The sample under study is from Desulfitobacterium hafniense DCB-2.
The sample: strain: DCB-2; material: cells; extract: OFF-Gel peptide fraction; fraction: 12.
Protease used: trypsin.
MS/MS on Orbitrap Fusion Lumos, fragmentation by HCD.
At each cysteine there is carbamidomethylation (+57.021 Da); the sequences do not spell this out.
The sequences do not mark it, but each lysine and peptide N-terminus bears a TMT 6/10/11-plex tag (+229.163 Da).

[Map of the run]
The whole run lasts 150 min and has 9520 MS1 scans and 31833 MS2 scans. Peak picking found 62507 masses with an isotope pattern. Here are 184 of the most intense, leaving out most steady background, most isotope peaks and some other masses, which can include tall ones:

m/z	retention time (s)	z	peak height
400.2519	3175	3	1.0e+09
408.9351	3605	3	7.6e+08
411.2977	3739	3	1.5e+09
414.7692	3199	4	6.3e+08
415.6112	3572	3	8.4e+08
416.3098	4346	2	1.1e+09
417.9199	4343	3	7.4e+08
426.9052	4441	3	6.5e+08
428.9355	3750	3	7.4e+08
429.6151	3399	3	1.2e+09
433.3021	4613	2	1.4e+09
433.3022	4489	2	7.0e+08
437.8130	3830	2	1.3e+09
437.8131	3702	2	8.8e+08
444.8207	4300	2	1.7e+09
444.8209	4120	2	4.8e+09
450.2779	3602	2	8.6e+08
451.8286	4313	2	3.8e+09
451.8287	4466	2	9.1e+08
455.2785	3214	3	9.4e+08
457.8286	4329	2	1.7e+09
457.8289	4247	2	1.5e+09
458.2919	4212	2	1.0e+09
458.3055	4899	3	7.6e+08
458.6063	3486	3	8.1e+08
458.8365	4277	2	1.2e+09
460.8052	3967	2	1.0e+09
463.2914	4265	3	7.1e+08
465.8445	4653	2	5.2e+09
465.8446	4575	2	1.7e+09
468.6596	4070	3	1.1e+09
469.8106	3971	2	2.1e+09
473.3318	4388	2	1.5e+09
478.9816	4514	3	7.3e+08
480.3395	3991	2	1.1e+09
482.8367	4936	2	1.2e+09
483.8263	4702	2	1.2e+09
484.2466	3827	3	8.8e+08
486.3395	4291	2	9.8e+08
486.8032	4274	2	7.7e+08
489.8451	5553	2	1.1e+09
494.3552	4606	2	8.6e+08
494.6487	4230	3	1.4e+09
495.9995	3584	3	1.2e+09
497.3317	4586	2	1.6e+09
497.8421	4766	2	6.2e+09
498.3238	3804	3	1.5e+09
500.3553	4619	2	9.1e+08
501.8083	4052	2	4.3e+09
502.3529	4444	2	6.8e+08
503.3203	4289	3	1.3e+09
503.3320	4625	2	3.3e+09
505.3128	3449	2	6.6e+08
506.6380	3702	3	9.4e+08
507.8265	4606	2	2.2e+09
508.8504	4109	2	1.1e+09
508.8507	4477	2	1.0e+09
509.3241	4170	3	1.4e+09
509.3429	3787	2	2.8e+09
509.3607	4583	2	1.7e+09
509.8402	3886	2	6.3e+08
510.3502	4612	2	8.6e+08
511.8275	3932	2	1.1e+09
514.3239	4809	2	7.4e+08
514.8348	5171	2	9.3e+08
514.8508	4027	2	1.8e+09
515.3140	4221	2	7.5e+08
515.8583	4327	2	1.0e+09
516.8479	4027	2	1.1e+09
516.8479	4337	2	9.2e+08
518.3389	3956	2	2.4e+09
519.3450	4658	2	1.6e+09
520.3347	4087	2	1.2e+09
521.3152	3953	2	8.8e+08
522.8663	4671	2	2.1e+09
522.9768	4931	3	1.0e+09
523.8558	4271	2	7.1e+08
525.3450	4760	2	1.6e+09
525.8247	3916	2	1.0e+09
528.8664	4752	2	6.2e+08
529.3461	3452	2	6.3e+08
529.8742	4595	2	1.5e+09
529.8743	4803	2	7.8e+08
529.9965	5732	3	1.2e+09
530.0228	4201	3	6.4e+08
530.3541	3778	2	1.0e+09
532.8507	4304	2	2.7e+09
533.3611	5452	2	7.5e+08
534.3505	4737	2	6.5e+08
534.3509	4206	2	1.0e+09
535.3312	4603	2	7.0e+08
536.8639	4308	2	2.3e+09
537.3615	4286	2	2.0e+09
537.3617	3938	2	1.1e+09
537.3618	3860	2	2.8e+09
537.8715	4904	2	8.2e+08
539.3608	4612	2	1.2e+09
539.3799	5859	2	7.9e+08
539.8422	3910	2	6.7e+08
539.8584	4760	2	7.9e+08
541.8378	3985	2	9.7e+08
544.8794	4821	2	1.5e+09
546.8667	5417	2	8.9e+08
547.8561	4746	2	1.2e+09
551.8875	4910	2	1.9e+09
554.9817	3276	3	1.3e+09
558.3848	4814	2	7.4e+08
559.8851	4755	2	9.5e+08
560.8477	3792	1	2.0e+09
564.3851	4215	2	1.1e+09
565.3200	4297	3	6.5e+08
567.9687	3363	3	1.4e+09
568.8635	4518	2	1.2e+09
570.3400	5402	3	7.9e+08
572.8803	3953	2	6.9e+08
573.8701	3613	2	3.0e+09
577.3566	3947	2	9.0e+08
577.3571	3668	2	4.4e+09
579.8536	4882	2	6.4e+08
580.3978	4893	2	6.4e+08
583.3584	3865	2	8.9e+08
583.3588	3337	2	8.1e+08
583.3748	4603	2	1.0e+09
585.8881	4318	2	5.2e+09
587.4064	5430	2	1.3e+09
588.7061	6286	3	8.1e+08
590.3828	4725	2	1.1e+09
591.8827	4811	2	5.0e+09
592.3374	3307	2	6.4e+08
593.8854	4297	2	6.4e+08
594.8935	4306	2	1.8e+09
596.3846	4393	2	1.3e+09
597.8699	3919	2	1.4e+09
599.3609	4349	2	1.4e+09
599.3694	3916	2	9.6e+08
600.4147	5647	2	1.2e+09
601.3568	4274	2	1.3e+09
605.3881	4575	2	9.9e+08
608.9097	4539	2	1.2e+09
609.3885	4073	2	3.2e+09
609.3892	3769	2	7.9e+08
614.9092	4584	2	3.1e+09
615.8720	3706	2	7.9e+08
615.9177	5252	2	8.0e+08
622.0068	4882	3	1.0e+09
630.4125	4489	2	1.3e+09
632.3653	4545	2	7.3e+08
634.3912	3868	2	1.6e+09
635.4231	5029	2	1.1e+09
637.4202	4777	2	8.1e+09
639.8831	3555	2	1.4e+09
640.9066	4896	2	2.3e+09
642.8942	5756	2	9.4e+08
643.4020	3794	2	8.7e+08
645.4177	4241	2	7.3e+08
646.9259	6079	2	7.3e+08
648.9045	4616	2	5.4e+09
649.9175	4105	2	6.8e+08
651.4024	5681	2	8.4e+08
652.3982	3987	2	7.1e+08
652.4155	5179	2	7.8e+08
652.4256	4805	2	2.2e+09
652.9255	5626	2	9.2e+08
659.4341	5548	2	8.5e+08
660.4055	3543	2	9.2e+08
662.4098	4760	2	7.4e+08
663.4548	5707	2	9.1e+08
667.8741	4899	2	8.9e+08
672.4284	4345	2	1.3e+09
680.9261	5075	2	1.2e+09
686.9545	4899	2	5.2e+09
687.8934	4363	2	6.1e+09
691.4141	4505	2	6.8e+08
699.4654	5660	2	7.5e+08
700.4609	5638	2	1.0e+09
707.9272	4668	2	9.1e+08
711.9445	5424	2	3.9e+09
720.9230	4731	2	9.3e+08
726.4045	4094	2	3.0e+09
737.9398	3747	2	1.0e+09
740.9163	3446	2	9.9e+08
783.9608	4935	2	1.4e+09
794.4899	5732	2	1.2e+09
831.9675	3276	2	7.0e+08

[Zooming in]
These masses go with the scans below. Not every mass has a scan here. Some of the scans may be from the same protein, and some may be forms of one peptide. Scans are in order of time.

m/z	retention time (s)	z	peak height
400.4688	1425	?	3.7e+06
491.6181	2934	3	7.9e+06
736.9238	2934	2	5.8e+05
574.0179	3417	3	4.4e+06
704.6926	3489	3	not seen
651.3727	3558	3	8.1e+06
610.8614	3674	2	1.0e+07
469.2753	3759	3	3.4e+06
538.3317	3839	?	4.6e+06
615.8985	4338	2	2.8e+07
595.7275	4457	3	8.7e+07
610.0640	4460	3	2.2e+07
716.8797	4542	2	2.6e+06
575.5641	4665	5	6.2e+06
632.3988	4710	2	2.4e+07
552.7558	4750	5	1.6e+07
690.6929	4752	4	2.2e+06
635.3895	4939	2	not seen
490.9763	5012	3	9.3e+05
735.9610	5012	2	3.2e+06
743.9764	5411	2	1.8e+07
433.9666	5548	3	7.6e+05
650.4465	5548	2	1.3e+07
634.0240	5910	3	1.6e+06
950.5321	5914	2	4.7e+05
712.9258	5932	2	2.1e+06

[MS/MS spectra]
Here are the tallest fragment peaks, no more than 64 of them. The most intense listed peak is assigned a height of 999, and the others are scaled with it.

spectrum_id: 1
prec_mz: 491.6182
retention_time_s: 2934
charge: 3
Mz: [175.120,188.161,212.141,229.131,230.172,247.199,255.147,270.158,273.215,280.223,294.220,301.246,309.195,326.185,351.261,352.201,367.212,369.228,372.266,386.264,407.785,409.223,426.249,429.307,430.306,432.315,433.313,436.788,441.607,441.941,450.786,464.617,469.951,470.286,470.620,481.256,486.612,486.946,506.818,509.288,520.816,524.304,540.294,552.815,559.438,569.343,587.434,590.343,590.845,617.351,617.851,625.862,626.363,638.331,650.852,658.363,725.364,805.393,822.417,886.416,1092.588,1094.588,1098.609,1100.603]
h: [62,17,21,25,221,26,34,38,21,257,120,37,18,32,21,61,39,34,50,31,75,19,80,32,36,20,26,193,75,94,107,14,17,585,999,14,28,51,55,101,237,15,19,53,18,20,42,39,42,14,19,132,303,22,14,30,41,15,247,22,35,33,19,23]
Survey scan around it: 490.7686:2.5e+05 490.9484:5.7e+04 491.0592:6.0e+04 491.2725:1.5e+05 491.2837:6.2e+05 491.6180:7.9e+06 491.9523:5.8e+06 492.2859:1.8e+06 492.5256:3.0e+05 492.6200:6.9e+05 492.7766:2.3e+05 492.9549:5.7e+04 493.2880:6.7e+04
ID: KPSEM(+15.99)GPPR - 90%
From: Transcriptional regulator, PadR-like family (Dhaf_2172, B8FSJ5)
Explained peaks: 470.62 parent-CH4SO³⁺+i; 470.29 parent-CH4SO³⁺; 822.42 y_8-CH4SO; 230.17 tag ion; 294.22 b_1²⁺; 450.79 b_4²⁺; 509.29 y_5-CH4SO; 426.25 y_4; 175.12 y_1; 352.20 y_3-NH3; 552.82 b_6²⁺; 587.43 b_1; 725.36 y_7-CH4SO; 255.15 y_2-NH3; 369.23 y_3; 386.26 b_3²⁺; 638.33 y_6-CH4SO; 886.42 y_8; 409.22 y_4-NH3; 559.44 a_1; 524.30 b_5²⁺

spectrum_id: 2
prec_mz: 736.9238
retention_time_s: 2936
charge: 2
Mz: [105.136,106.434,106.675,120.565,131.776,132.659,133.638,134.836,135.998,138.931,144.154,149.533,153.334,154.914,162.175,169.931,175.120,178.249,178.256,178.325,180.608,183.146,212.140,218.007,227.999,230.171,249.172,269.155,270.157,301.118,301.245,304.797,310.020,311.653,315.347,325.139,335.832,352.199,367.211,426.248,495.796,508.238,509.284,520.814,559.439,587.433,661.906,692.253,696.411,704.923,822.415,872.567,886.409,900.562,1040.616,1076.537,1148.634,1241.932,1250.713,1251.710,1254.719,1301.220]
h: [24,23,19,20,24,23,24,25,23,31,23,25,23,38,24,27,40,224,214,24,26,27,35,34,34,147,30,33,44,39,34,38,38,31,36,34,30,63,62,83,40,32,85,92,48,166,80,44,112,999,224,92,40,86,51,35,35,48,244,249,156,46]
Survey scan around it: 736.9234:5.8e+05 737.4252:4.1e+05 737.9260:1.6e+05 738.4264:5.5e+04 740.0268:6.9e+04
Same neutral mass as scan 1, at another charge and at about the same time. Recurring here: scan 1's b_1, y_1, y_4 and y_8.
ID: KPSEM(+15.99)GPPR - 90%
From: Transcriptional regulator, PadR-like family (Dhaf_2172, B8FSJ5)
Explained peaks: 704.92 parent-CH4SO²⁺; 822.42 y_8-CH4SO; 587.43 b_1; 230.17 tag ion; 872.57 a_4; 900.56 b_4; 509.28 y_5-CH4SO; 426.25 y_4; 352.20 y_3-NH3; 1040.62 b_6-CH4SO; 559.44 a_1; 175.12 y_1; 886.41 y_8

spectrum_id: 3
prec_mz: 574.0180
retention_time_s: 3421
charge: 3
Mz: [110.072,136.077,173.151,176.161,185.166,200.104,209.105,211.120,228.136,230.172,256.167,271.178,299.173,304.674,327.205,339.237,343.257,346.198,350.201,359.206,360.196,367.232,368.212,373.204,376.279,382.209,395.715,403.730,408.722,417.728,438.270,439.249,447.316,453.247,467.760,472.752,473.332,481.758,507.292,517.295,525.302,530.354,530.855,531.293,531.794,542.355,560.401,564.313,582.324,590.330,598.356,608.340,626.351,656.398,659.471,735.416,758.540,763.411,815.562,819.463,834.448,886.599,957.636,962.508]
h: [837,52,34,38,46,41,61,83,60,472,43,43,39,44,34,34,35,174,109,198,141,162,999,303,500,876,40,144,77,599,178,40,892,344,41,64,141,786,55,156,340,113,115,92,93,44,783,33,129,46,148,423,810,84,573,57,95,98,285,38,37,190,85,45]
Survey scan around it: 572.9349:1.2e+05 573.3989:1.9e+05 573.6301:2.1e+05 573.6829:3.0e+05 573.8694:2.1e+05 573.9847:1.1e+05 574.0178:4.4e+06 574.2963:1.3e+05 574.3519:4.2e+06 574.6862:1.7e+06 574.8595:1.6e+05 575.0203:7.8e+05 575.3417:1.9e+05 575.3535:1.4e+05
ID: HASTHAAGVVIAK - 99%
From: DNA polymerase III subunit alpha (Dhaf_2410, B8FTK4)
Explained peaks: 447.32 y_2; 382.21 b_5²⁺; 110.07 imm(H); 626.35 b_4; 481.76 b_8²⁺; 560.40 y_3; 417.73 b_6²⁺; 659.47 y_4; 376.28 y_1; 230.17 tag ion; 608.34 b_4-H2O; 453.25 b_7²⁺; 525.30 b_3; 373.20 b_5-H2O²⁺; 815.56 y_6; 886.60 y_7; 438.27 b_2; 367.23 b_1; 598.36 a_4; 763.41 b_5; 758.54 y_5; 531.79 b_9²⁺+i; 531.29 b_9²⁺; 957.64 y_8; 408.72 b_6-H2O²⁺; 472.75 b_8-H2O²⁺; 209.11 int. HA; 228.14 int. AGV; 735.42 a_5; 507.29 b_3-H2O; 962.51 b_8; 304.67 b_4-H2O²⁺; 256.17 int. GVV; 200.10 int. AAG; 299.17 int. AAGV; 834.45 b_6; 327.21 int. AGVV; 339.24 a_1

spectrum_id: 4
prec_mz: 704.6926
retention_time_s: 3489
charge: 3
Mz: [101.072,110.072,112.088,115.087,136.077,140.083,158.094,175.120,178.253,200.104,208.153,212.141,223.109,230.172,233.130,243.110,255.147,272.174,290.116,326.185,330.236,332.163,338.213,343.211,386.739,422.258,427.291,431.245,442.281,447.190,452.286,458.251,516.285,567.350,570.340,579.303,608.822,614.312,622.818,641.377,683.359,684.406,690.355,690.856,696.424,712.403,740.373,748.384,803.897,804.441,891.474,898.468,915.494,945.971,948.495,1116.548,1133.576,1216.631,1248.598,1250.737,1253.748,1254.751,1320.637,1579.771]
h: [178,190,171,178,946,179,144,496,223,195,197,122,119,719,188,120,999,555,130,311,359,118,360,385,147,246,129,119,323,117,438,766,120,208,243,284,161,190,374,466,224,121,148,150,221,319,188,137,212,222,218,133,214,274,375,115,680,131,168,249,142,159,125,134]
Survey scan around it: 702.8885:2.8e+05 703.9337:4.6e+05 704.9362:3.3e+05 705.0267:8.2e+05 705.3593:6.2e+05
ID: M(+15.99)RPYAN(+0.98)GQGSYAQVAPR - 99%
From: Radical SAM domain protein (Dhaf_4919, B8G0H7)
Explained peaks: 255.15 y_2-NH3; 136.08 imm(Y); 230.17 tag ion; 1133.58 y_11; 272.17 y_2; 175.12 y_1; 641.38 y_6; 343.21 y_3; 948.50 y_9; 442.28 y_4; 326.19 y_3-NH3; 570.34 y_5; 683.36 parent-CH4SO³⁺; 804.44 y_7; 891.47 y_8; 915.49 b_6-CH4SO; 200.10 int. AQ; 101.07 imm(Q); 112.09 imm(R-NH3); 1248.60 y_12; 158.09 y_1-NH3; 1579.77 y_15; 516.29 b_2-NH3; 243.11 int. GQG; 332.16 int. PYA; 447.19 int. PYAN(+0.98); 1116.55 y_11-NH3

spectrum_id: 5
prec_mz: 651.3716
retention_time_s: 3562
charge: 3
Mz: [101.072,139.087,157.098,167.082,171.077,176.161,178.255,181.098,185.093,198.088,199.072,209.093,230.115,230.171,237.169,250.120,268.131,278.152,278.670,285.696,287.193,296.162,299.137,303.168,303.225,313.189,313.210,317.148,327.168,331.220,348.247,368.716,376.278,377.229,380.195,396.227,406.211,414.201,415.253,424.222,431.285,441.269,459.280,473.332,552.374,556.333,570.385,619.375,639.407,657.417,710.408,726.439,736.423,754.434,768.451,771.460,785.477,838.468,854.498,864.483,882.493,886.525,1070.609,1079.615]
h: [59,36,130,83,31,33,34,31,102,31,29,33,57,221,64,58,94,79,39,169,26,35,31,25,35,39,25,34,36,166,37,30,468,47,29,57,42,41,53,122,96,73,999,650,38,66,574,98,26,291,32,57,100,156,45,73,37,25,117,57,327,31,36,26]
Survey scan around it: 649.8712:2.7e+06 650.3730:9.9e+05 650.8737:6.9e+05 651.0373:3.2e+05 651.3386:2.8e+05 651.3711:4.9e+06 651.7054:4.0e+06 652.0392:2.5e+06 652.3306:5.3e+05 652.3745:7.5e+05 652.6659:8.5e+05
ID: TQPPTQPSTQSPPK - 99%
From: DNA polymerase III subunit alpha (Dhaf_2410, B8FTK4)
Explained peaks: 459.28 b_2; 473.33 y_2; 570.39 y_3; 376.28 y_1; 882.49 b_6; 657.42 y_4; 230.17 tag ion; 285.70 y_3²⁺; 331.22 b_1; 754.43 b_5; 157.10 int. PS-CO; 424.22 int. QPPT; 854.50 a_6; 185.09 int. PS; 736.42 b_5-H2O; 431.29 a_2; 167.08 int. PS-H2O; 278.15 int. PPT-H2O; 441.27 b_2-H2O; 556.33 b_3; 237.17 y_2²⁺; 101.07 imm(Q); 230.12 int. TQ; 864.48 b_6-H2O; 726.44 a_5; 768.45 y_5-NH3; 414.20 int. TQPS; 552.37 y_3-H2O; 785.48 y_5; 1070.61 y_8; 327.17 int. PTQ; 303.23 a_1; 296.16 int. PPT; 317.15 int. STQ; 886.53 y_6; 299.14 int. STQ-H2O; 639.41 y_4-H2O

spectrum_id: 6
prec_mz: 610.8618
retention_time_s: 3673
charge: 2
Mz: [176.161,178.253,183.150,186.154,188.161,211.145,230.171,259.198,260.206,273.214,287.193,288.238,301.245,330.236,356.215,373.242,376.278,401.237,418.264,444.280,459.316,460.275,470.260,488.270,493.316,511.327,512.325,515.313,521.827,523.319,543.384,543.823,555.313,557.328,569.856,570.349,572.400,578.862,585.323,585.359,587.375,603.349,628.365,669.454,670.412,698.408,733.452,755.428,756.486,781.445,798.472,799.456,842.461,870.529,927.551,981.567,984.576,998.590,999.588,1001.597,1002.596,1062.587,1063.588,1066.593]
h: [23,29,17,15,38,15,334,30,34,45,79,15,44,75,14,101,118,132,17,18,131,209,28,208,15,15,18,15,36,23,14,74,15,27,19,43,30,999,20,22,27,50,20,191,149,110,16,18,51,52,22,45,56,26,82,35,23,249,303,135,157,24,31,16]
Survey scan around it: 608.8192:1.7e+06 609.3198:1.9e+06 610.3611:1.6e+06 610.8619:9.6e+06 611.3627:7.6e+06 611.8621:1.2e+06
ID: GNSPLM(+15.99)K - 99%
From: ABC transporter related (Dhaf_3220, B8G1I7)
Explained peaks: 578.86 parent-CH4SO²⁺; 230.17 tag ion; 460.28 a_3; 488.27 b_3; 669.45 y_4-CH4SO; 670.41 a_5; 401.24 b_2; 459.32 y_2-CH4SO; 376.28 y_1; 698.41 b_5; 373.24 a_2; 287.19 b_1; 781.45 b_6-CH4SO; 756.49 y_5-CH4SO; 572.40 y_3-CH4SO; 259.20 a_1; 470.26 b_3-H2O; 557.33 a_4; 870.53 y_6-CH4SO; 523.32 y_2; 585.32 b_4; 733.45 y_4

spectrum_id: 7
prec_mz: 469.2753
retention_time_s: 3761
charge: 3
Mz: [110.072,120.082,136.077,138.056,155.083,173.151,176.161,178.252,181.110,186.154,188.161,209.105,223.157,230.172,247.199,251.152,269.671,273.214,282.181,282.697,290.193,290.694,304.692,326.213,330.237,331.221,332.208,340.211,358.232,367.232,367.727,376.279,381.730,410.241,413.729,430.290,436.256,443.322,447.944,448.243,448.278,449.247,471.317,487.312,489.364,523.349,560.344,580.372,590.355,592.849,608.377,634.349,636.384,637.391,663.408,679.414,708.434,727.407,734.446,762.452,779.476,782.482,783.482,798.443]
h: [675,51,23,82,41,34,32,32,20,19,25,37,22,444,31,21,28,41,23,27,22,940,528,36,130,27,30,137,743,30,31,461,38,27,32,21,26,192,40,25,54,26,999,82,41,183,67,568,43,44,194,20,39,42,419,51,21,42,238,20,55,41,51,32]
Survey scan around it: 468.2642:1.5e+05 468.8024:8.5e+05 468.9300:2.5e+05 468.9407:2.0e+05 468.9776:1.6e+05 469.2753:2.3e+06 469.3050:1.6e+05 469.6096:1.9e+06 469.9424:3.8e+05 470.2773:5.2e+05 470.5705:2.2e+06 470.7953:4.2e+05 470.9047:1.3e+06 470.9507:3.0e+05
ID: QLHAM(+15.99)GFK - 99%
From: Transcriptional regulator, PadR-like family (Dhaf_2172, B8FSJ5)
Explained peaks: 471.32 b_2; 358.23 b_1; 110.07 imm(H); 580.37 y_3; 304.69 b_3²⁺; 376.28 y_1; 230.17 tag ion; 663.41 y_4-CH4SO; 734.45 y_5-CH4SO; 608.38 b_3; 443.32 a_2; 523.35 y_2; 340.21 b_4²⁺; 330.24 a_1; 448.28 parent-CH4SO³⁺+i; 120.08 imm(F); 679.41 b_4; 727.41 y_4; 447.94 parent-CH4SO³⁺; 209.11 int. HA; 798.44 y_5; 413.73 b_5²⁺; 223.16 int. LH-CO; 251.15 int. LH; 762.45 b_5-CH4SO; 181.11 int. HA-CO

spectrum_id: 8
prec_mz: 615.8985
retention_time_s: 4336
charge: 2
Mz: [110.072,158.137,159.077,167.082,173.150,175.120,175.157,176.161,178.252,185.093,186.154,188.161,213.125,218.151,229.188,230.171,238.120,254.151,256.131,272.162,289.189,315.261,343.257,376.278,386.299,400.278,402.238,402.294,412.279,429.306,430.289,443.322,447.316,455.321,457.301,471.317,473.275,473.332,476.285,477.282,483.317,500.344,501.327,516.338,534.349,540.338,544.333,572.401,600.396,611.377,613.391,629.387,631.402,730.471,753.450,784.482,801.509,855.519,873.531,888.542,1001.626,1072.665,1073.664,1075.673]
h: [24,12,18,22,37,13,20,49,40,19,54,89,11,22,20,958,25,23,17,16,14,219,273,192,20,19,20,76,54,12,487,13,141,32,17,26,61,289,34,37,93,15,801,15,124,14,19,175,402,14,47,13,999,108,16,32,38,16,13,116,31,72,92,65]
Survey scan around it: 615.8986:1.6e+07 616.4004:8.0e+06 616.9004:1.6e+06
ID: LSAVPSAK - 99%
From: DNA polymerase III subunit alpha (Dhaf_2410, B8FTK4)
Explained peaks: 631.40 y_4; 230.17 tag ion; 501.33 b_3; 430.29 b_2; 600.40 b_4; 473.33 a_3; 343.26 b_1; 315.26 a_1; 376.28 y_1; 572.40 a_4; 447.32 y_2; 534.35 y_3; 888.54 y_7; 730.47 y_5; 483.32 b_3-H2O; 402.29 a_2; 412.28 b_2-H2O; 613.39 y_4-H2O; 801.51 y_6; 784.48 b_6; 238.12 int. PSA-H2O; 167.08 int. PS-H2O; 185.09 int. PS; 159.08 int. SA; 256.13 int. PSA; 855.52 b_7; 516.34 y_3-H2O; 429.31 y_2-H2O

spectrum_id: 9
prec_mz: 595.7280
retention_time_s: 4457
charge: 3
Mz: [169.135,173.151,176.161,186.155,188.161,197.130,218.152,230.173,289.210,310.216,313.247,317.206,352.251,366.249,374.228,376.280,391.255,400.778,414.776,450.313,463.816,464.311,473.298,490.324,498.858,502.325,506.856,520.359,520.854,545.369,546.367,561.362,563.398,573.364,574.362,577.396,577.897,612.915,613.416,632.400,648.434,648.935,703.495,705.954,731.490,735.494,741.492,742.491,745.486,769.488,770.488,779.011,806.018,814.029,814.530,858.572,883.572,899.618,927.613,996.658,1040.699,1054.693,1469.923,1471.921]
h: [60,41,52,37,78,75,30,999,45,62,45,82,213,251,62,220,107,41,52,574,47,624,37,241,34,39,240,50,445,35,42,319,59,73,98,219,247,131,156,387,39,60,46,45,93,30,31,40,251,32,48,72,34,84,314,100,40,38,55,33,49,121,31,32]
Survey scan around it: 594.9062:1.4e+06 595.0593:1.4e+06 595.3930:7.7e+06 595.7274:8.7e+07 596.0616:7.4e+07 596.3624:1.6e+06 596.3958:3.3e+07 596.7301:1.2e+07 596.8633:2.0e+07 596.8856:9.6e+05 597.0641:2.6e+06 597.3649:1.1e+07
ID: SGKPVILAANK - 99%
From: GTPase Der (der, B8G2P9)
Explained peaks: 230.17 tag ion; 464.31 b_5²⁺; 520.85 b_6²⁺; 632.40 y_4; 561.36 y_3; 366.25 b_3²⁺; 745.49 y_5; 577.90 b_7²⁺+i; 490.32 y_2; 376.28 y_1; 577.40 b_7²⁺; 613.42 b_8²⁺+i; 612.92 b_8²⁺; 1054.69 y_8; 858.57 y_6; 731.49 b_3; 317.21 b_1; 197.13 int. PV; 310.22 int. PVI; 374.23 b_2; 648.94 b_9²⁺+i; 169.14 int. PV-CO; 927.61 b_5; 414.78 b_4²⁺; 1040.70 b_6; 703.50 a_3; 289.21 a_1; 648.43 b_9²⁺; 899.62 a_5; 473.30 y_2-NH3

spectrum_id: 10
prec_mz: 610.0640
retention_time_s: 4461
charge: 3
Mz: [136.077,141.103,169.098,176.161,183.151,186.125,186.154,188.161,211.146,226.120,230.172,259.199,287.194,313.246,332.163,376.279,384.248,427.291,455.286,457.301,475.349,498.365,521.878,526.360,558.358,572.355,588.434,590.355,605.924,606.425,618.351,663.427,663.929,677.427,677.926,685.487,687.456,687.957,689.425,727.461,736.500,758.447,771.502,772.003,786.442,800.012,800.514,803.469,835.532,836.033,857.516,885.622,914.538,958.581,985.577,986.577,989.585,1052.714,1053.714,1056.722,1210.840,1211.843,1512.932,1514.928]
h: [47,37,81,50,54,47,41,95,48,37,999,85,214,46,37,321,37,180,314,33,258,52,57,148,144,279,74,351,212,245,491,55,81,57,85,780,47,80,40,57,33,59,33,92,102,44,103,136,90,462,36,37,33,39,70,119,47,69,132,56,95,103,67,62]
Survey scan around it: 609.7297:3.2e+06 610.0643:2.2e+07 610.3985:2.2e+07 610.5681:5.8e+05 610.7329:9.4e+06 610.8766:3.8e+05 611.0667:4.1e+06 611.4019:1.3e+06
ID: GPAYPAKPIVK - 99%
From: Radical SAM domain protein (Dhaf_4919, B8G0H7)
Explained peaks: 230.17 tag ion; 685.49 y_4; 618.35 b_4; 590.36 a_4; 376.28 y_1; 455.29 b_3; 572.36 b_7²⁺; 475.35 y_2; 606.43 y_7²⁺+i; 287.19 b_1; 605.92 y_7²⁺; 427.29 a_3; 526.36 int. PAK; 1211.84 y_7+i; 786.44 b_6; 1210.84 y_7; 677.93 b_9²⁺+i; 259.20 a_1; 169.10 int. PA; 588.43 y_3; 758.45 a_6; 521.88 y_5²⁺; 677.43 b_9²⁺; 183.15 int. PI-CO; 211.15 int. PI; 687.46 y_8²⁺; 136.08 imm(Y); 689.43 int. YPAK; 384.25 b_2; 332.16 int. PAY; 141.10 int. PA-CO; 857.52 int. PAYPAK; 771.50 y_10²⁺; 736.50 int. PAKPI

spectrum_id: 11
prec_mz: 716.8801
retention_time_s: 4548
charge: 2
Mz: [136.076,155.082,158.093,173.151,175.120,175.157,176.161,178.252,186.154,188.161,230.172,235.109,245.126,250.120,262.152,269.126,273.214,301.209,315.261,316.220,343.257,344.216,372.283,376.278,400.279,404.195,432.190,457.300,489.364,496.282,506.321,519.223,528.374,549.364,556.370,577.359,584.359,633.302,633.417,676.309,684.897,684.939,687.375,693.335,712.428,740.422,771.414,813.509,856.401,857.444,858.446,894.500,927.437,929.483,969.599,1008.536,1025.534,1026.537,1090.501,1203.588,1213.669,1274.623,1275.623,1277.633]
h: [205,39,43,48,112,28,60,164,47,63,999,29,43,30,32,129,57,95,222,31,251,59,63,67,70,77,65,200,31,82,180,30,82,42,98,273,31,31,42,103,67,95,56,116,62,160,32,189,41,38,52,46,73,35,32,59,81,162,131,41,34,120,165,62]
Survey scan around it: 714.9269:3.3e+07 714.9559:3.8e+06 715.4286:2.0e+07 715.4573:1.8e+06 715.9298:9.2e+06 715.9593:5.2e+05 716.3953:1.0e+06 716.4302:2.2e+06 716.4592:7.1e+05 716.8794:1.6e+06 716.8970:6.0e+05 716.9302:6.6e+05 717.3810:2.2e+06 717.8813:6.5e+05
ID: LYAYPGNYSR - 99%
From: ABC transporter related (Dhaf_3220, B8G1I7)
Explained peaks: 230.17 tag ion; 577.36 b_3; 343.26 b_1; 315.26 a_1; 136.08 imm(Y); 506.32 b_2; 740.42 b_4; 1090.50 y_9; 269.13 int. PGN; 693.34 y_6; 175.12 y_1; 676.31 y_6-NH3; 927.44 y_8; 432.19 int. YPGN; 712.43 a_4; 1008.54 b_7; 894.50 b_6; 245.13 y_2-NH3; 158.09 y_1-NH3; 549.36 a_3; 856.40 y_7; 262.15 y_2; 519.22 int. PGNYS

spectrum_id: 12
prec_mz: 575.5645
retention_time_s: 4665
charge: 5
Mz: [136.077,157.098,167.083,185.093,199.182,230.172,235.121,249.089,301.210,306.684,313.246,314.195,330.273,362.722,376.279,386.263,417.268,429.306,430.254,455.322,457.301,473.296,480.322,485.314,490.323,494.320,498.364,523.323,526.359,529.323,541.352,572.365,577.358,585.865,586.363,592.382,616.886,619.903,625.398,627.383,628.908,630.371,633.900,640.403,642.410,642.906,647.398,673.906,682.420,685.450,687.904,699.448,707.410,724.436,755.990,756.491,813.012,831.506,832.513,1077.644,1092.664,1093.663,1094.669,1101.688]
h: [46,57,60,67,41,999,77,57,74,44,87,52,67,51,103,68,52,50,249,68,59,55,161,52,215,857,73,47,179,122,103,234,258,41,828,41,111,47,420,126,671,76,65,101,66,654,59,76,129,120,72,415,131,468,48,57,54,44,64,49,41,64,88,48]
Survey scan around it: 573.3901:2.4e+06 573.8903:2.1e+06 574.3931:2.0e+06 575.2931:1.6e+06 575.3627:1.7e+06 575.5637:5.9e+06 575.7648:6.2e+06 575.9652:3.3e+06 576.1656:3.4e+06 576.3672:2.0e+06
ID: AEVTKPSILINPAKPHKN - 99%
From: 4Fe-4S ferredoxin iron-sulfur binding domain protein (Dhaf_3470, B8FQ27)
Explained peaks: 230.17 tag ion; 494.32 b_5²⁺; 586.36 b_7²⁺; 642.91 b_8²⁺; 724.44 y_4; 625.40 y_7²⁺; 699.45 b_9²⁺; 577.36 b_7-H2O²⁺; 430.25 b_2; 490.32 y_2; 526.36 int. PAK; 707.41 y_4-NH3; 682.42 y_8²⁺; 627.38 y_3; 529.32 b_3; 616.89 y_7-NH3²⁺; 541.35 y_5²⁺; 640.40 int. NPAK; 235.12 int. PH; 673.91 y_8-NH3²⁺; 630.37 b_4; 301.21 b_1; 455.32 int. KP; 185.09 int. PS; 633.90 b_8-H2O²⁺; 167.08 int. PS-H2O; 756.49 b_10²⁺+i; 157.10 int. PS-CO; 473.30 y_2-NH3; 813.01 b_11²⁺; 417.27 y_7³⁺; 314.20 y_3²⁺; 485.31 b_5-H2O²⁺; 362.72 y_4²⁺; 429.31 int. AK; 755.99 b_10²⁺; 592.38 int. KPH

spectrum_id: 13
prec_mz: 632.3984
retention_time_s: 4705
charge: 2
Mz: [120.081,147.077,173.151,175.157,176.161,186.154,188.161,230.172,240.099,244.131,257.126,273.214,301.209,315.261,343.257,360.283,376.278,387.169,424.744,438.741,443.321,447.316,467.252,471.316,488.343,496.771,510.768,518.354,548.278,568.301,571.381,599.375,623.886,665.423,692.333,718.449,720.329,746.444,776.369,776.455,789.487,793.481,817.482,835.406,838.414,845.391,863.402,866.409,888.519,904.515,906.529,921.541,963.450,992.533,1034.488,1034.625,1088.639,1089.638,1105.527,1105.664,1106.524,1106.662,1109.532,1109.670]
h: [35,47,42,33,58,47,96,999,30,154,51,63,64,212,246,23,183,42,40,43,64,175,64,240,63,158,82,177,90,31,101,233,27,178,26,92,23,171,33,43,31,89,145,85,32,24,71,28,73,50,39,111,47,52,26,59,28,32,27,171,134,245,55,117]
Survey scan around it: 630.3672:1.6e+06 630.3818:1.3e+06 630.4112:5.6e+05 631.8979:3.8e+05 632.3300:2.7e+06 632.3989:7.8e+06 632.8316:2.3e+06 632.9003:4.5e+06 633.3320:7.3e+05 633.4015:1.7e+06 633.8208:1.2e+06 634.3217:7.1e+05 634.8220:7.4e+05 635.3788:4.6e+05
ID: LQQFAAK - 99%
From: Radical SAM domain protein (Dhaf_4919, B8G0H7)
Explained peaks: 230.17 tag ion; 343.26 b_1; 471.32 b_2; 599.38 b_3; 315.26 a_1; 376.28 y_1; 665.42 y_4; 518.35 y_3; 447.32 y_2; 746.44 b_4; 817.48 b_5; 921.54 y_6; 571.38 a_3; 718.45 a_4; 793.48 y_5; 888.52 b_6; 443.32 a_2; 257.13 int. QQ; 904.52 y_6-NH3; 776.46 y_5-NH3; 120.08 imm(F); 789.49 a_5; 623.89 parent-NH3²⁺

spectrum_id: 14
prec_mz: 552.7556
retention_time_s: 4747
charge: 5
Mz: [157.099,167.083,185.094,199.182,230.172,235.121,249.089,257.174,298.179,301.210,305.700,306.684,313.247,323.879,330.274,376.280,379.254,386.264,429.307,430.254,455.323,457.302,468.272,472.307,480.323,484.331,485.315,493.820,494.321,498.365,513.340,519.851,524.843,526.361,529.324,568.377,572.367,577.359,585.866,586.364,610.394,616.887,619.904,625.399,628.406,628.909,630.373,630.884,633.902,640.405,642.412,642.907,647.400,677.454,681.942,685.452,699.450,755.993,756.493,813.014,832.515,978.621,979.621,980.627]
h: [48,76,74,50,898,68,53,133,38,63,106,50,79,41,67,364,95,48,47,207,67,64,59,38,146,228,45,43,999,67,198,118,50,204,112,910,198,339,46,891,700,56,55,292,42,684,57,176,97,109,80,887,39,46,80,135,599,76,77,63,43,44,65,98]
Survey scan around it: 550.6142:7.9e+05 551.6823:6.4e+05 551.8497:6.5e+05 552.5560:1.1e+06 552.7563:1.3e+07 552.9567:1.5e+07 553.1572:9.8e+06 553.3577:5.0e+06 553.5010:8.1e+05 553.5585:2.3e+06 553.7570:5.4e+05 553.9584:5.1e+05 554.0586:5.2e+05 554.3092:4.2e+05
Relative to scan 12, this peptide measures about 114.04 Da lighter. Recurring here: scan 12's b_3, b_4, b_5²⁺, b_7²⁺, b_8²⁺, b_9²⁺, b_10²⁺ and b_11²⁺. Moved by the same mass, divided by the ion's charge: that scan's y_2 to 376.28 (y_1 here), y_3 to 513.34 (y_2 here), y_3²⁺ to 257.17 (y_2²⁺ here), y_4 to 610.39 (y_3 here), y_4²⁺ to 305.70 (y_3²⁺ here).
ID: AEVTKPSILINPAKPHK - 99%
From: 4Fe-4S ferredoxin iron-sulfur binding domain protein (Dhaf_3470, B8FQ27)
Explained peaks: 494.32 b_5²⁺; 568.38 y_6²⁺; 230.17 tag ion; 586.36 b_7²⁺; 642.91 b_8²⁺; 610.39 y_3; 699.45 b_9²⁺; 376.28 y_1; 577.36 b_7-H2O²⁺; 625.40 y_7²⁺; 484.33 y_4²⁺; 430.25 b_2; 526.36 int. PAK; 513.34 y_2; 257.17 y_2²⁺; 519.85 y_5²⁺; 529.32 b_3; 640.41 int. NPAK; 305.70 y_3²⁺; 633.90 b_8-H2O²⁺; 379.25 y_6³⁺; 681.94 y_8²⁺; 756.49 b_10²⁺+i; 755.99 b_10²⁺; 167.08 int. PS-H2O; 185.09 int. PS; 235.12 int. PH; 455.32 int. KP; 813.01 b_11²⁺; 301.21 b_1; 630.37 b_4; 616.89 y_7-NH3²⁺; 157.10 int. PS-CO; 429.31 int. AK; 485.32 b_5-H2O²⁺; 298.18 int. PSI

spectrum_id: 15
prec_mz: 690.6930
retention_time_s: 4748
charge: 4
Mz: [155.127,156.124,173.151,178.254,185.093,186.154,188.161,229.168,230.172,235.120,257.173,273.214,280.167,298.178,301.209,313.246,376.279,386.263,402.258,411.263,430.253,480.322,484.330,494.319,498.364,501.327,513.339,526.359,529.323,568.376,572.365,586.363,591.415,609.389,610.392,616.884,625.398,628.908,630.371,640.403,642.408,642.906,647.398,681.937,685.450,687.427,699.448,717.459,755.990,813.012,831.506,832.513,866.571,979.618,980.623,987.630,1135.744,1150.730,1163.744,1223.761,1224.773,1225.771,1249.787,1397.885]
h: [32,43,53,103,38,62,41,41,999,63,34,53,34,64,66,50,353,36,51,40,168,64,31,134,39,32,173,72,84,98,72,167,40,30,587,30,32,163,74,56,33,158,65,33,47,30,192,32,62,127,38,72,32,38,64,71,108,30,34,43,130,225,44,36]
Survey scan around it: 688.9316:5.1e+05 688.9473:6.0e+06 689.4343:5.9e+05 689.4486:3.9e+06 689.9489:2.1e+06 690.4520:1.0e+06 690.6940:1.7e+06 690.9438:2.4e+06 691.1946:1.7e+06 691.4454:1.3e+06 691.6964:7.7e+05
Same neutral mass as scan 14, at another charge and at about the same time. Shared peaks include scan 14's y_1, y_2, y_2²⁺, y_3, y_4²⁺, y_6²⁺, y_7²⁺ and y_8²⁺.
ID: AEVTKPSILINPAKPHK - 99%
From: 4Fe-4S ferredoxin iron-sulfur binding domain protein (Dhaf_3470, B8FQ27)
Explained peaks: 230.17 tag ion; 610.39 y_3; 376.28 y_1; 699.45 b_9²⁺; 513.34 y_2; 430.25 b_2; 586.36 b_7²⁺; 642.91 b_8²⁺; 494.32 b_5²⁺; 813.01 b_11²⁺; 1135.74 y_6; 568.38 y_6²⁺; 529.32 b_3; 630.37 b_4; 526.36 int. PAK; 987.63 b_5; 301.21 b_1; 298.18 int. PSI; 235.12 int. PH; 755.99 b_10²⁺; 640.40 int. NPAK; 273.21 a_1; 402.26 a_2; 1249.79 y_7; 411.26 int. PSIL; 185.09 int. PS; 1397.89 b_9; 280.17 int. PSI-H2O; 257.17 y_2²⁺; 681.94 y_8²⁺; 501.33 a_3; 717.46 b_14³⁺; 625.40 y_7²⁺; 484.33 y_4²⁺; 616.88 y_7-NH3²⁺; 687.43 int. EVTK

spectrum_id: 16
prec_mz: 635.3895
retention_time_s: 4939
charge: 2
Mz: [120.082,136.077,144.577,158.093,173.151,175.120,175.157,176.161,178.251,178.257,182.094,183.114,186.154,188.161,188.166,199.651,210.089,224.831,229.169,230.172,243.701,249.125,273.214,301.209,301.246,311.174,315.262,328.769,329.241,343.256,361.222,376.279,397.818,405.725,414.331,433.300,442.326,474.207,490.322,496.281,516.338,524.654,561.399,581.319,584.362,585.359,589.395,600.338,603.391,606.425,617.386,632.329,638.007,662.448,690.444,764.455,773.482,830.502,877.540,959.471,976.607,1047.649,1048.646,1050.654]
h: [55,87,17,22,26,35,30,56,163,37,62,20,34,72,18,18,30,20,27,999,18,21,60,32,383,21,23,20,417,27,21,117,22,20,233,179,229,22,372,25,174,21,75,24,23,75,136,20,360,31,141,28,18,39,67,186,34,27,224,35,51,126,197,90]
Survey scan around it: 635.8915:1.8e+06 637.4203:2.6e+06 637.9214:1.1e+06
ID: VIFTM(+15.99)GK - 80%; another sequence or form - 20%
From: Arsenite-activated ATPase ArsA (Dhaf_1189, B8G132), if the peptide is right
Explained peaks: 230.17 tag ion; 329.24 b_1; 301.25 a_1; 603.39 parent-CH4SO²⁺; 414.33 a_2; 442.33 b_2; 877.54 y_6-CH4SO; 764.46 y_5-CH4SO; 433.30 y_2; 516.34 y_3-CH4SO; 617.39 y_4-CH4SO; 589.40 b_3; 376.28 y_1; 561.40 a_3; 690.44 b_4; 120.08 imm(F); 662.45 a_4; 773.48 b_5-CH4SO; 830.50 b_6-CH4SO; 405.73 y_5-H2O²⁺

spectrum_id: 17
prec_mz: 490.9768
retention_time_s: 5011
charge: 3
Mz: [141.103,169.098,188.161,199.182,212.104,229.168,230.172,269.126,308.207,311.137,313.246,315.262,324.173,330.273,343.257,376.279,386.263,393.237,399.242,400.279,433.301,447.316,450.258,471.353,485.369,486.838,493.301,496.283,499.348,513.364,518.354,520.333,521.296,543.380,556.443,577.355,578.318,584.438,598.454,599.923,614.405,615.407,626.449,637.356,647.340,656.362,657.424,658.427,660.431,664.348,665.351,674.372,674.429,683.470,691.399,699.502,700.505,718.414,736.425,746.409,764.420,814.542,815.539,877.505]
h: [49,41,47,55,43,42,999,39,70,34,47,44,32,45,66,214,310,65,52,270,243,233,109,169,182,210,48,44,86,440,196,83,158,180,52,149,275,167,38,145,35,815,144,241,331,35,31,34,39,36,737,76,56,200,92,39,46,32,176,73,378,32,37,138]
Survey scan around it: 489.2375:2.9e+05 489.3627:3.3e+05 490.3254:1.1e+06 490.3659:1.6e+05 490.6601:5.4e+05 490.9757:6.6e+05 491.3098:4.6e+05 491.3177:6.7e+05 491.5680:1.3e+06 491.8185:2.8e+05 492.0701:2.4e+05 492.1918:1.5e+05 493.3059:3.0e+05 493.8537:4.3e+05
ID: IGIIGPNGSGK - 99%
From: ABC transporter related (Dhaf_3220, B8G1I7)
Explained peaks: 230.17 tag ion; 513.36 b_3; 400.28 b_2; 433.30 y_2; 376.28 y_1; 683.47 b_5; 485.37 a_3; 577.36 y_4; 626.45 b_4; 691.40 y_5; 520.33 y_3; 674.37 y_5-NH3; 343.26 b_1; 315.26 a_1; 269.13 int. GPN; 598.45 a_4

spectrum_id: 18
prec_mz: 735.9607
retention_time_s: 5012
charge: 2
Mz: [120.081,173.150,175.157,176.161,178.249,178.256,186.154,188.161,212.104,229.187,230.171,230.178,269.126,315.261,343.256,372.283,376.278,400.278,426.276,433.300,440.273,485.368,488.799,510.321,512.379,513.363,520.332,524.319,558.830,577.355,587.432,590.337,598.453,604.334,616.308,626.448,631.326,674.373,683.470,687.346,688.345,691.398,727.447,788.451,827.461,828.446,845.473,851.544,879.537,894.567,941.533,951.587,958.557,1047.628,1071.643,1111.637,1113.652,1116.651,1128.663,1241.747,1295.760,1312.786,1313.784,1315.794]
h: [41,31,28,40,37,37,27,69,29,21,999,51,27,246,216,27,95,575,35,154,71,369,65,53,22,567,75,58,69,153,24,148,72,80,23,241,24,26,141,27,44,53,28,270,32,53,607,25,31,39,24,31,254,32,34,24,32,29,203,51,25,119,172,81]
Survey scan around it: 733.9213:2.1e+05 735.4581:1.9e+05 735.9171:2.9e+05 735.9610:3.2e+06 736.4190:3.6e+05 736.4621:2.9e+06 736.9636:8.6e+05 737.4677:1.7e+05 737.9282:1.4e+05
The same neutral mass as scan 17, in a different charge state and at about the same time. Recurring here: that scan's b_3, b_4, b_5, y_1, y_2, y_3, y_4 and y_5.
ID: IGIIGPNGSGK - 99%
From: ABC transporter related (Dhaf_3220, B8G1I7)
Explained peaks: 230.17 tag ion; 845.47 y_7; 400.28 b_2; 513.36 b_3; 485.37 a_3; 788.45 y_6; 958.56 y_8; 315.26 a_1; 626.45 b_4; 343.26 b_1; 1128.66 y_10; 433.30 y_2; 577.36 y_4; 683.47 b_5; 376.28 y_1; 520.33 y_3; 598.45 a_4; 828.45 y_7-NH3; 691.40 y_5; 894.57 b_7; 1071.64 y_9; 827.46 y_7-H2O; 951.59 b_8; 212.10 int. PN; 727.45 parent-NH3²⁺; 372.28 a_2; 269.13 int. GPN; 674.37 y_5-NH3; 941.53 y_8-NH3; 1111.64 y_10-NH3

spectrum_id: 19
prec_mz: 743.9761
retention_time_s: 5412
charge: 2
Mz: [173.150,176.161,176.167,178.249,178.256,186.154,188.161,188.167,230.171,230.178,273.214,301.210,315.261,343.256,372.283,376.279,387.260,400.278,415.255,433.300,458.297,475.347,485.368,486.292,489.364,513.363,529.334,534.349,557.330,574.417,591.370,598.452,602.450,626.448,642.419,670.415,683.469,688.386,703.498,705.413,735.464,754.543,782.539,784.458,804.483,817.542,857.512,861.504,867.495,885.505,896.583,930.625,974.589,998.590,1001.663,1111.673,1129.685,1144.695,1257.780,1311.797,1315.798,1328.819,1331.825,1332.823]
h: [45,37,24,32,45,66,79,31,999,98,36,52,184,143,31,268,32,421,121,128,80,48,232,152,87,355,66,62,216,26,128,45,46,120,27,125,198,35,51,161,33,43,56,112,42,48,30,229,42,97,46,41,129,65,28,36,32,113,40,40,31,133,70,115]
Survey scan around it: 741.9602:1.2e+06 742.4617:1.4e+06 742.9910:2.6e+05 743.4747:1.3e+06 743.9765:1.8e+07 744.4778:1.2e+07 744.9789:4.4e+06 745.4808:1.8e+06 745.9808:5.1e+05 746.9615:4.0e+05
ID: IGIIGVNGTGK - 99%
From: ABC transporter related (Dhaf_3220, B8G1I7)
Explained peaks: 230.17 tag ion; 400.28 b_2; 513.36 b_3; 376.28 y_1; 485.37 a_3; 861.50 y_7; 683.47 b_5; 315.26 a_1; 705.41 y_5; 343.26 b_1; 974.59 y_8; 591.37 y_4; 433.30 y_2; 626.45 b_4; 1144.70 y_10; 534.35 y_3; 782.54 b_6; 896.58 b_7; 598.45 a_4; 754.54 a_6; 804.48 y_6; 1111.67 b_10; 688.39 y_5-NH3; 735.46 parent-NH3²⁺; 372.28 a_2

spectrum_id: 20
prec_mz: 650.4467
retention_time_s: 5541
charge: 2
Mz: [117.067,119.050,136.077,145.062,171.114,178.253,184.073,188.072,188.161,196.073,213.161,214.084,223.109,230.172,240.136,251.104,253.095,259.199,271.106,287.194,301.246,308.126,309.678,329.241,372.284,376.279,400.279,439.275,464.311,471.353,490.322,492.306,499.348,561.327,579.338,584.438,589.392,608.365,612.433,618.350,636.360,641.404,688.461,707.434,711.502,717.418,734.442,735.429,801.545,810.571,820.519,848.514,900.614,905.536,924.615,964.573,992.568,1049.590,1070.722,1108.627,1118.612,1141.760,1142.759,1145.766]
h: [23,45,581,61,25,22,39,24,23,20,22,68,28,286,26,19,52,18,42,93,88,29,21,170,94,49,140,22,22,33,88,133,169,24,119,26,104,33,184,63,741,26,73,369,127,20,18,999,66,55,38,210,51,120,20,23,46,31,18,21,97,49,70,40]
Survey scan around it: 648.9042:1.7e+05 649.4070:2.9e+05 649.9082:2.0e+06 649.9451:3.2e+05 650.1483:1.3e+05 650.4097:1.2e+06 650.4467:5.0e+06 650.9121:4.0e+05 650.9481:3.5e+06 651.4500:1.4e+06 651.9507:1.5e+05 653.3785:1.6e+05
ID: GIVLVVNK - 99%
From: GTPase Der (der, B8G2P9)
Explained peaks: 230.17 tag ion; 612.43 b_4; 499.35 b_3; 400.28 b_2; 711.50 b_5; 589.39 y_3; 372.28 a_2; 287.19 b_1; 490.32 y_2; 688.46 y_4; 801.55 y_5; 810.57 b_6; 900.61 y_6; 376.28 y_1; 471.35 a_3; 584.44 a_4; 924.62 b_7; 259.20 a_1

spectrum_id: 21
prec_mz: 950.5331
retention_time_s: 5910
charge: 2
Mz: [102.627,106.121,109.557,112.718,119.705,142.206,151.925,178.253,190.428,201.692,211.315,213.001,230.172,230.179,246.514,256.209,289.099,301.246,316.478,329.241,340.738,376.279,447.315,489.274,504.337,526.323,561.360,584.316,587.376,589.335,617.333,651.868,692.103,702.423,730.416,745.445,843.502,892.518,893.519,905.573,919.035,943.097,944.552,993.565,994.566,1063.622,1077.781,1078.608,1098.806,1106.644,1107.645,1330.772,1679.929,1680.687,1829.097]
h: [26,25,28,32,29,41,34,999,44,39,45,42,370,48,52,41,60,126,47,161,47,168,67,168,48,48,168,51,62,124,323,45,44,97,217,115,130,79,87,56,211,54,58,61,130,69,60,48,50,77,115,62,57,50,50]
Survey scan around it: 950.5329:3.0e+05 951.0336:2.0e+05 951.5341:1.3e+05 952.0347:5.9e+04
ID: VCQIITFGTM(+15.99)GAK - 99%
From: DNA polymerase III subunit alpha (Dhaf_2410, B8FTK4)
Explained peaks: 230.17 tag ion; 617.33 b_3; 730.42 b_4; 376.28 y_1; 489.27 b_2; 329.24 b_1; 843.50 b_5; 301.25 a_1; 589.34 a_3; 745.45 y_6-CH4SO; 702.42 a_4; 893.52 y_7-CH4SO+i; 892.52 y_7-CH4SO; 1106.64 y_9-CH4SO; 447.32 y_2; 587.38 y_4-CH4SO; 993.57 y_8-CH4SO; 944.55 b_6; 504.34 y_3

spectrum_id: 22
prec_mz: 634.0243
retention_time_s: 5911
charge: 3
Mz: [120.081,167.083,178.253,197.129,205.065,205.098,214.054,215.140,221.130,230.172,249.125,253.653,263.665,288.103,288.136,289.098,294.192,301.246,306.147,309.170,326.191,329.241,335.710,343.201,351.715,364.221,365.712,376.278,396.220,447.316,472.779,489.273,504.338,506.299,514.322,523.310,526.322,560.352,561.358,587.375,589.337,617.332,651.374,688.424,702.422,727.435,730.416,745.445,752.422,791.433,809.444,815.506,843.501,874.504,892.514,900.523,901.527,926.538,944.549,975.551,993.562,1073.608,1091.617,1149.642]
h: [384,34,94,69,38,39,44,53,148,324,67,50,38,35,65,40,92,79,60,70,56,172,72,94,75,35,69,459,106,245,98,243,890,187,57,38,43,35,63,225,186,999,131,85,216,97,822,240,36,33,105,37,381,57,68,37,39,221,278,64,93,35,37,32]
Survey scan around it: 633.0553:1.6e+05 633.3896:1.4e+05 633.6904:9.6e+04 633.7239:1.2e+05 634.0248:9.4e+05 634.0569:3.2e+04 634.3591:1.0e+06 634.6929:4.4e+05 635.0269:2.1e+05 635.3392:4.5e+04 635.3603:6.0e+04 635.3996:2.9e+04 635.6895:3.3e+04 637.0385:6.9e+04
Same neutral mass as scan 21, at another charge and at about the same time. Shared peaks include scan 21's b_2, b_3, b_4, b_5, b_6, y_1, y_2 and y_3.
ID: VCQIITFGTM(+15.99)GAK - 99%
From: DNA polymerase III subunit alpha (Dhaf_2410, B8FTK4)
Explained peaks: 617.33 b_3; 504.34 y_3; 730.42 b_4; 376.28 y_1; 120.08 imm(F); 843.50 b_5; 230.17 tag ion; 944.55 b_6; 447.32 y_2; 489.27 b_2; 745.45 y_6-CH4SO; 587.38 y_4-CH4SO; 926.54 b_6-H2O; 702.42 a_4; 589.34 a_3; 329.24 b_1; 221.13 int. TF-CO; 651.37 y_4; 396.22 y_6-H2O²⁺; 809.44 y_6; 993.56 y_8-CH4SO; 294.19 y_4-CH4SO²⁺; 688.42 y_5-CH4SO; 301.25 a_1; 197.13 int. IT-H2O; 892.51 y_7-CH4SO; 249.13 int. TF; 288.14 int. TFG-H2O; 306.15 int. TFG; 326.19 y_4²⁺; 215.14 int. IT; 289.10 int. CQ; 205.10 int. FG; 205.07 int. M(+15.99)G; 1091.62 b_7; 815.51 a_5; 752.42 y_5; 1073.61 b_7-H2O; 791.43 y_6-H2O

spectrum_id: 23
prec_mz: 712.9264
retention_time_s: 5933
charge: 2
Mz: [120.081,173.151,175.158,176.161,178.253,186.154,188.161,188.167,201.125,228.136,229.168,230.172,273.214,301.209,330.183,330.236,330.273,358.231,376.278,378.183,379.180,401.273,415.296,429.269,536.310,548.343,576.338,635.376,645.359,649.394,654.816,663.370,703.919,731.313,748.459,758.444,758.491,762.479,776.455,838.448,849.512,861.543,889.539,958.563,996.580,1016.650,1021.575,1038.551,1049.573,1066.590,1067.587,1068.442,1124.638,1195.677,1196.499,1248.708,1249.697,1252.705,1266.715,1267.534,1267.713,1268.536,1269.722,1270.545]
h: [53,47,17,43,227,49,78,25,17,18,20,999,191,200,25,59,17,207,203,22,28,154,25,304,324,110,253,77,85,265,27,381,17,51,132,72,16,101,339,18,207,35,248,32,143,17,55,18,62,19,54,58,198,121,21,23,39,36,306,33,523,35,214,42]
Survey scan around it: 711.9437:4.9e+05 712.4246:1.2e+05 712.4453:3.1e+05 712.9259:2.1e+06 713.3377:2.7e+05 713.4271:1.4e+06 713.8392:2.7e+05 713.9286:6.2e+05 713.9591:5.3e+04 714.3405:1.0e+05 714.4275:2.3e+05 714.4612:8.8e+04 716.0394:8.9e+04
ID: AGAFSLLCK - 99%
From: DNA polymerase III subunit alpha (Dhaf_2410, B8FTK4)
Explained peaks: 230.17 tag ion; 663.37 b_5; 776.46 b_6; 536.31 y_2; 429.27 b_3; 649.39 y_3; 576.34 b_4; 889.54 b_7; 849.51 y_5; 358.23 b_2; 376.28 y_1; 301.21 b_1; 1124.64 y_8; 273.21 a_1; 401.27 a_3; 996.58 y_6; 748.46 a_6; 548.34 a_4; 762.48 y_4; 645.36 b_5-H2O; 635.38 a_5; 758.44 b_6-H2O; 1049.57 b_8; 330.24 a_2; 1021.58 a_8; 120.08 imm(F); 861.54 a_7; 703.92 parent-H2O²⁺; 201.13 int. SL

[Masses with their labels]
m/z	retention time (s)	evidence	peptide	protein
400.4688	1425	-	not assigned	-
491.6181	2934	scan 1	KPSEM(+15.99)GPPR	Transcriptional regulator, PadR-like family (B8FSJ5)
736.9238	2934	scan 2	KPSEM(+15.99)GPPR	Transcriptional regulator, PadR-like family (B8FSJ5)
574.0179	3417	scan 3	HASTHAAGVVIAK	DNA polymerase III subunit alpha (B8FTK4)
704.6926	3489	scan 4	M(+15.99)RPYAN(+0.98)GQGSYAQVAPR	Radical SAM domain protein (B8G0H7)
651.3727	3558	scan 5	TQPPTQPSTQSPPK	DNA polymerase III subunit alpha (B8FTK4)
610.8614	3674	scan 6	GNSPLM(+15.99)K	ABC transporter related (B8G1I7)
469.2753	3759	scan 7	QLHAM(+15.99)GFK	Transcriptional regulator, PadR-like family (B8FSJ5)
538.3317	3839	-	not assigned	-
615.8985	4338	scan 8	LSAVPSAK	DNA polymerase III subunit alpha (B8FTK4)
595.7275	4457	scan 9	SGKPVILAANK	der
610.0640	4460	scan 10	GPAYPAKPIVK	Radical SAM domain protein (B8G0H7)
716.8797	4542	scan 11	LYAYPGNYSR	ABC transporter related (B8G1I7)
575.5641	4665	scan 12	AEVTKPSILINPAKPHKN	4Fe-4S ferredoxin iron-sulfur binding domain protein (B8FQ27)
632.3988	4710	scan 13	LQQFAAK	Radical SAM domain protein (B8G0H7)
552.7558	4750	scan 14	AEVTKPSILINPAKPHK	4Fe-4S ferredoxin iron-sulfur binding domain protein (B8FQ27)
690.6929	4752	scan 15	AEVTKPSILINPAKPHK	4Fe-4S ferredoxin iron-sulfur binding domain protein (B8FQ27)
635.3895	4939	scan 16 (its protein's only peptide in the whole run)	VIFTM(+15.99)GK (uncertain)	Arsenite-activated ATPase ArsA (B8G132), if the peptide is right (rests on one peptide)
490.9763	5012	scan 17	IGIIGPNGSGK	ABC transporter related (B8G1I7)
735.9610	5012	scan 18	IGIIGPNGSGK	ABC transporter related (B8G1I7)
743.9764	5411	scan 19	IGIIGVNGTGK	ABC transporter related (B8G1I7)
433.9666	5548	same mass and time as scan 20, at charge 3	GIVLVVNK	der
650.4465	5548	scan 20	GIVLVVNK	der
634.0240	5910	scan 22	VCQIITFGTM(+15.99)GAK	DNA polymerase III subunit alpha (B8FTK4)
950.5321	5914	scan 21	VCQIITFGTM(+15.99)GAK	DNA polymerase III subunit alpha (B8FTK4)
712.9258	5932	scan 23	AGAFSLLCK	DNA polymerase III subunit alpha (B8FTK4)

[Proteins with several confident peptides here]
- Scans 1, 2 and 7: 2 peptides of Transcriptional regulator, PadR-like family (Dhaf_2172, B8FSJ5). These scans cover residues 27-34 and 59-67 of its 108 residues.
- Scans 3, 5, 8, 21, 22 and 23: 5 peptides of DNA polymerase III subunit alpha (Dhaf_2410, B8FTK4). These scans cover residues 422-434, 502-514, 878-886 and 1087-1108 of its 1190 residues.
- Scans 4, 10 and 13: 3 peptides of Radical SAM domain protein (Dhaf_4919, B8G0H7). These scans cover residues 101-111 and 238-261 of its 476 residues.
- Scans 6, 11, 17, 18 and 19: 4 peptides of ABC transporter related (Dhaf_3220, B8G1I7). These scans cover residues 32-42, 90-96, 233-242 and 348-358 of its 653 residues.
- Scans 9 and 20: 2 peptides of GTPase Der (der, B8G2P9). These scans cover residues 112-122 and 289-296 of its 441 residues.
- Scans 12, 14 and 15: 2 peptides of 4Fe-4S ferredoxin iron-sulfur binding domain protein (Dhaf_3470, B8FQ27). These scans cover residues 165-182 of its 182 residues.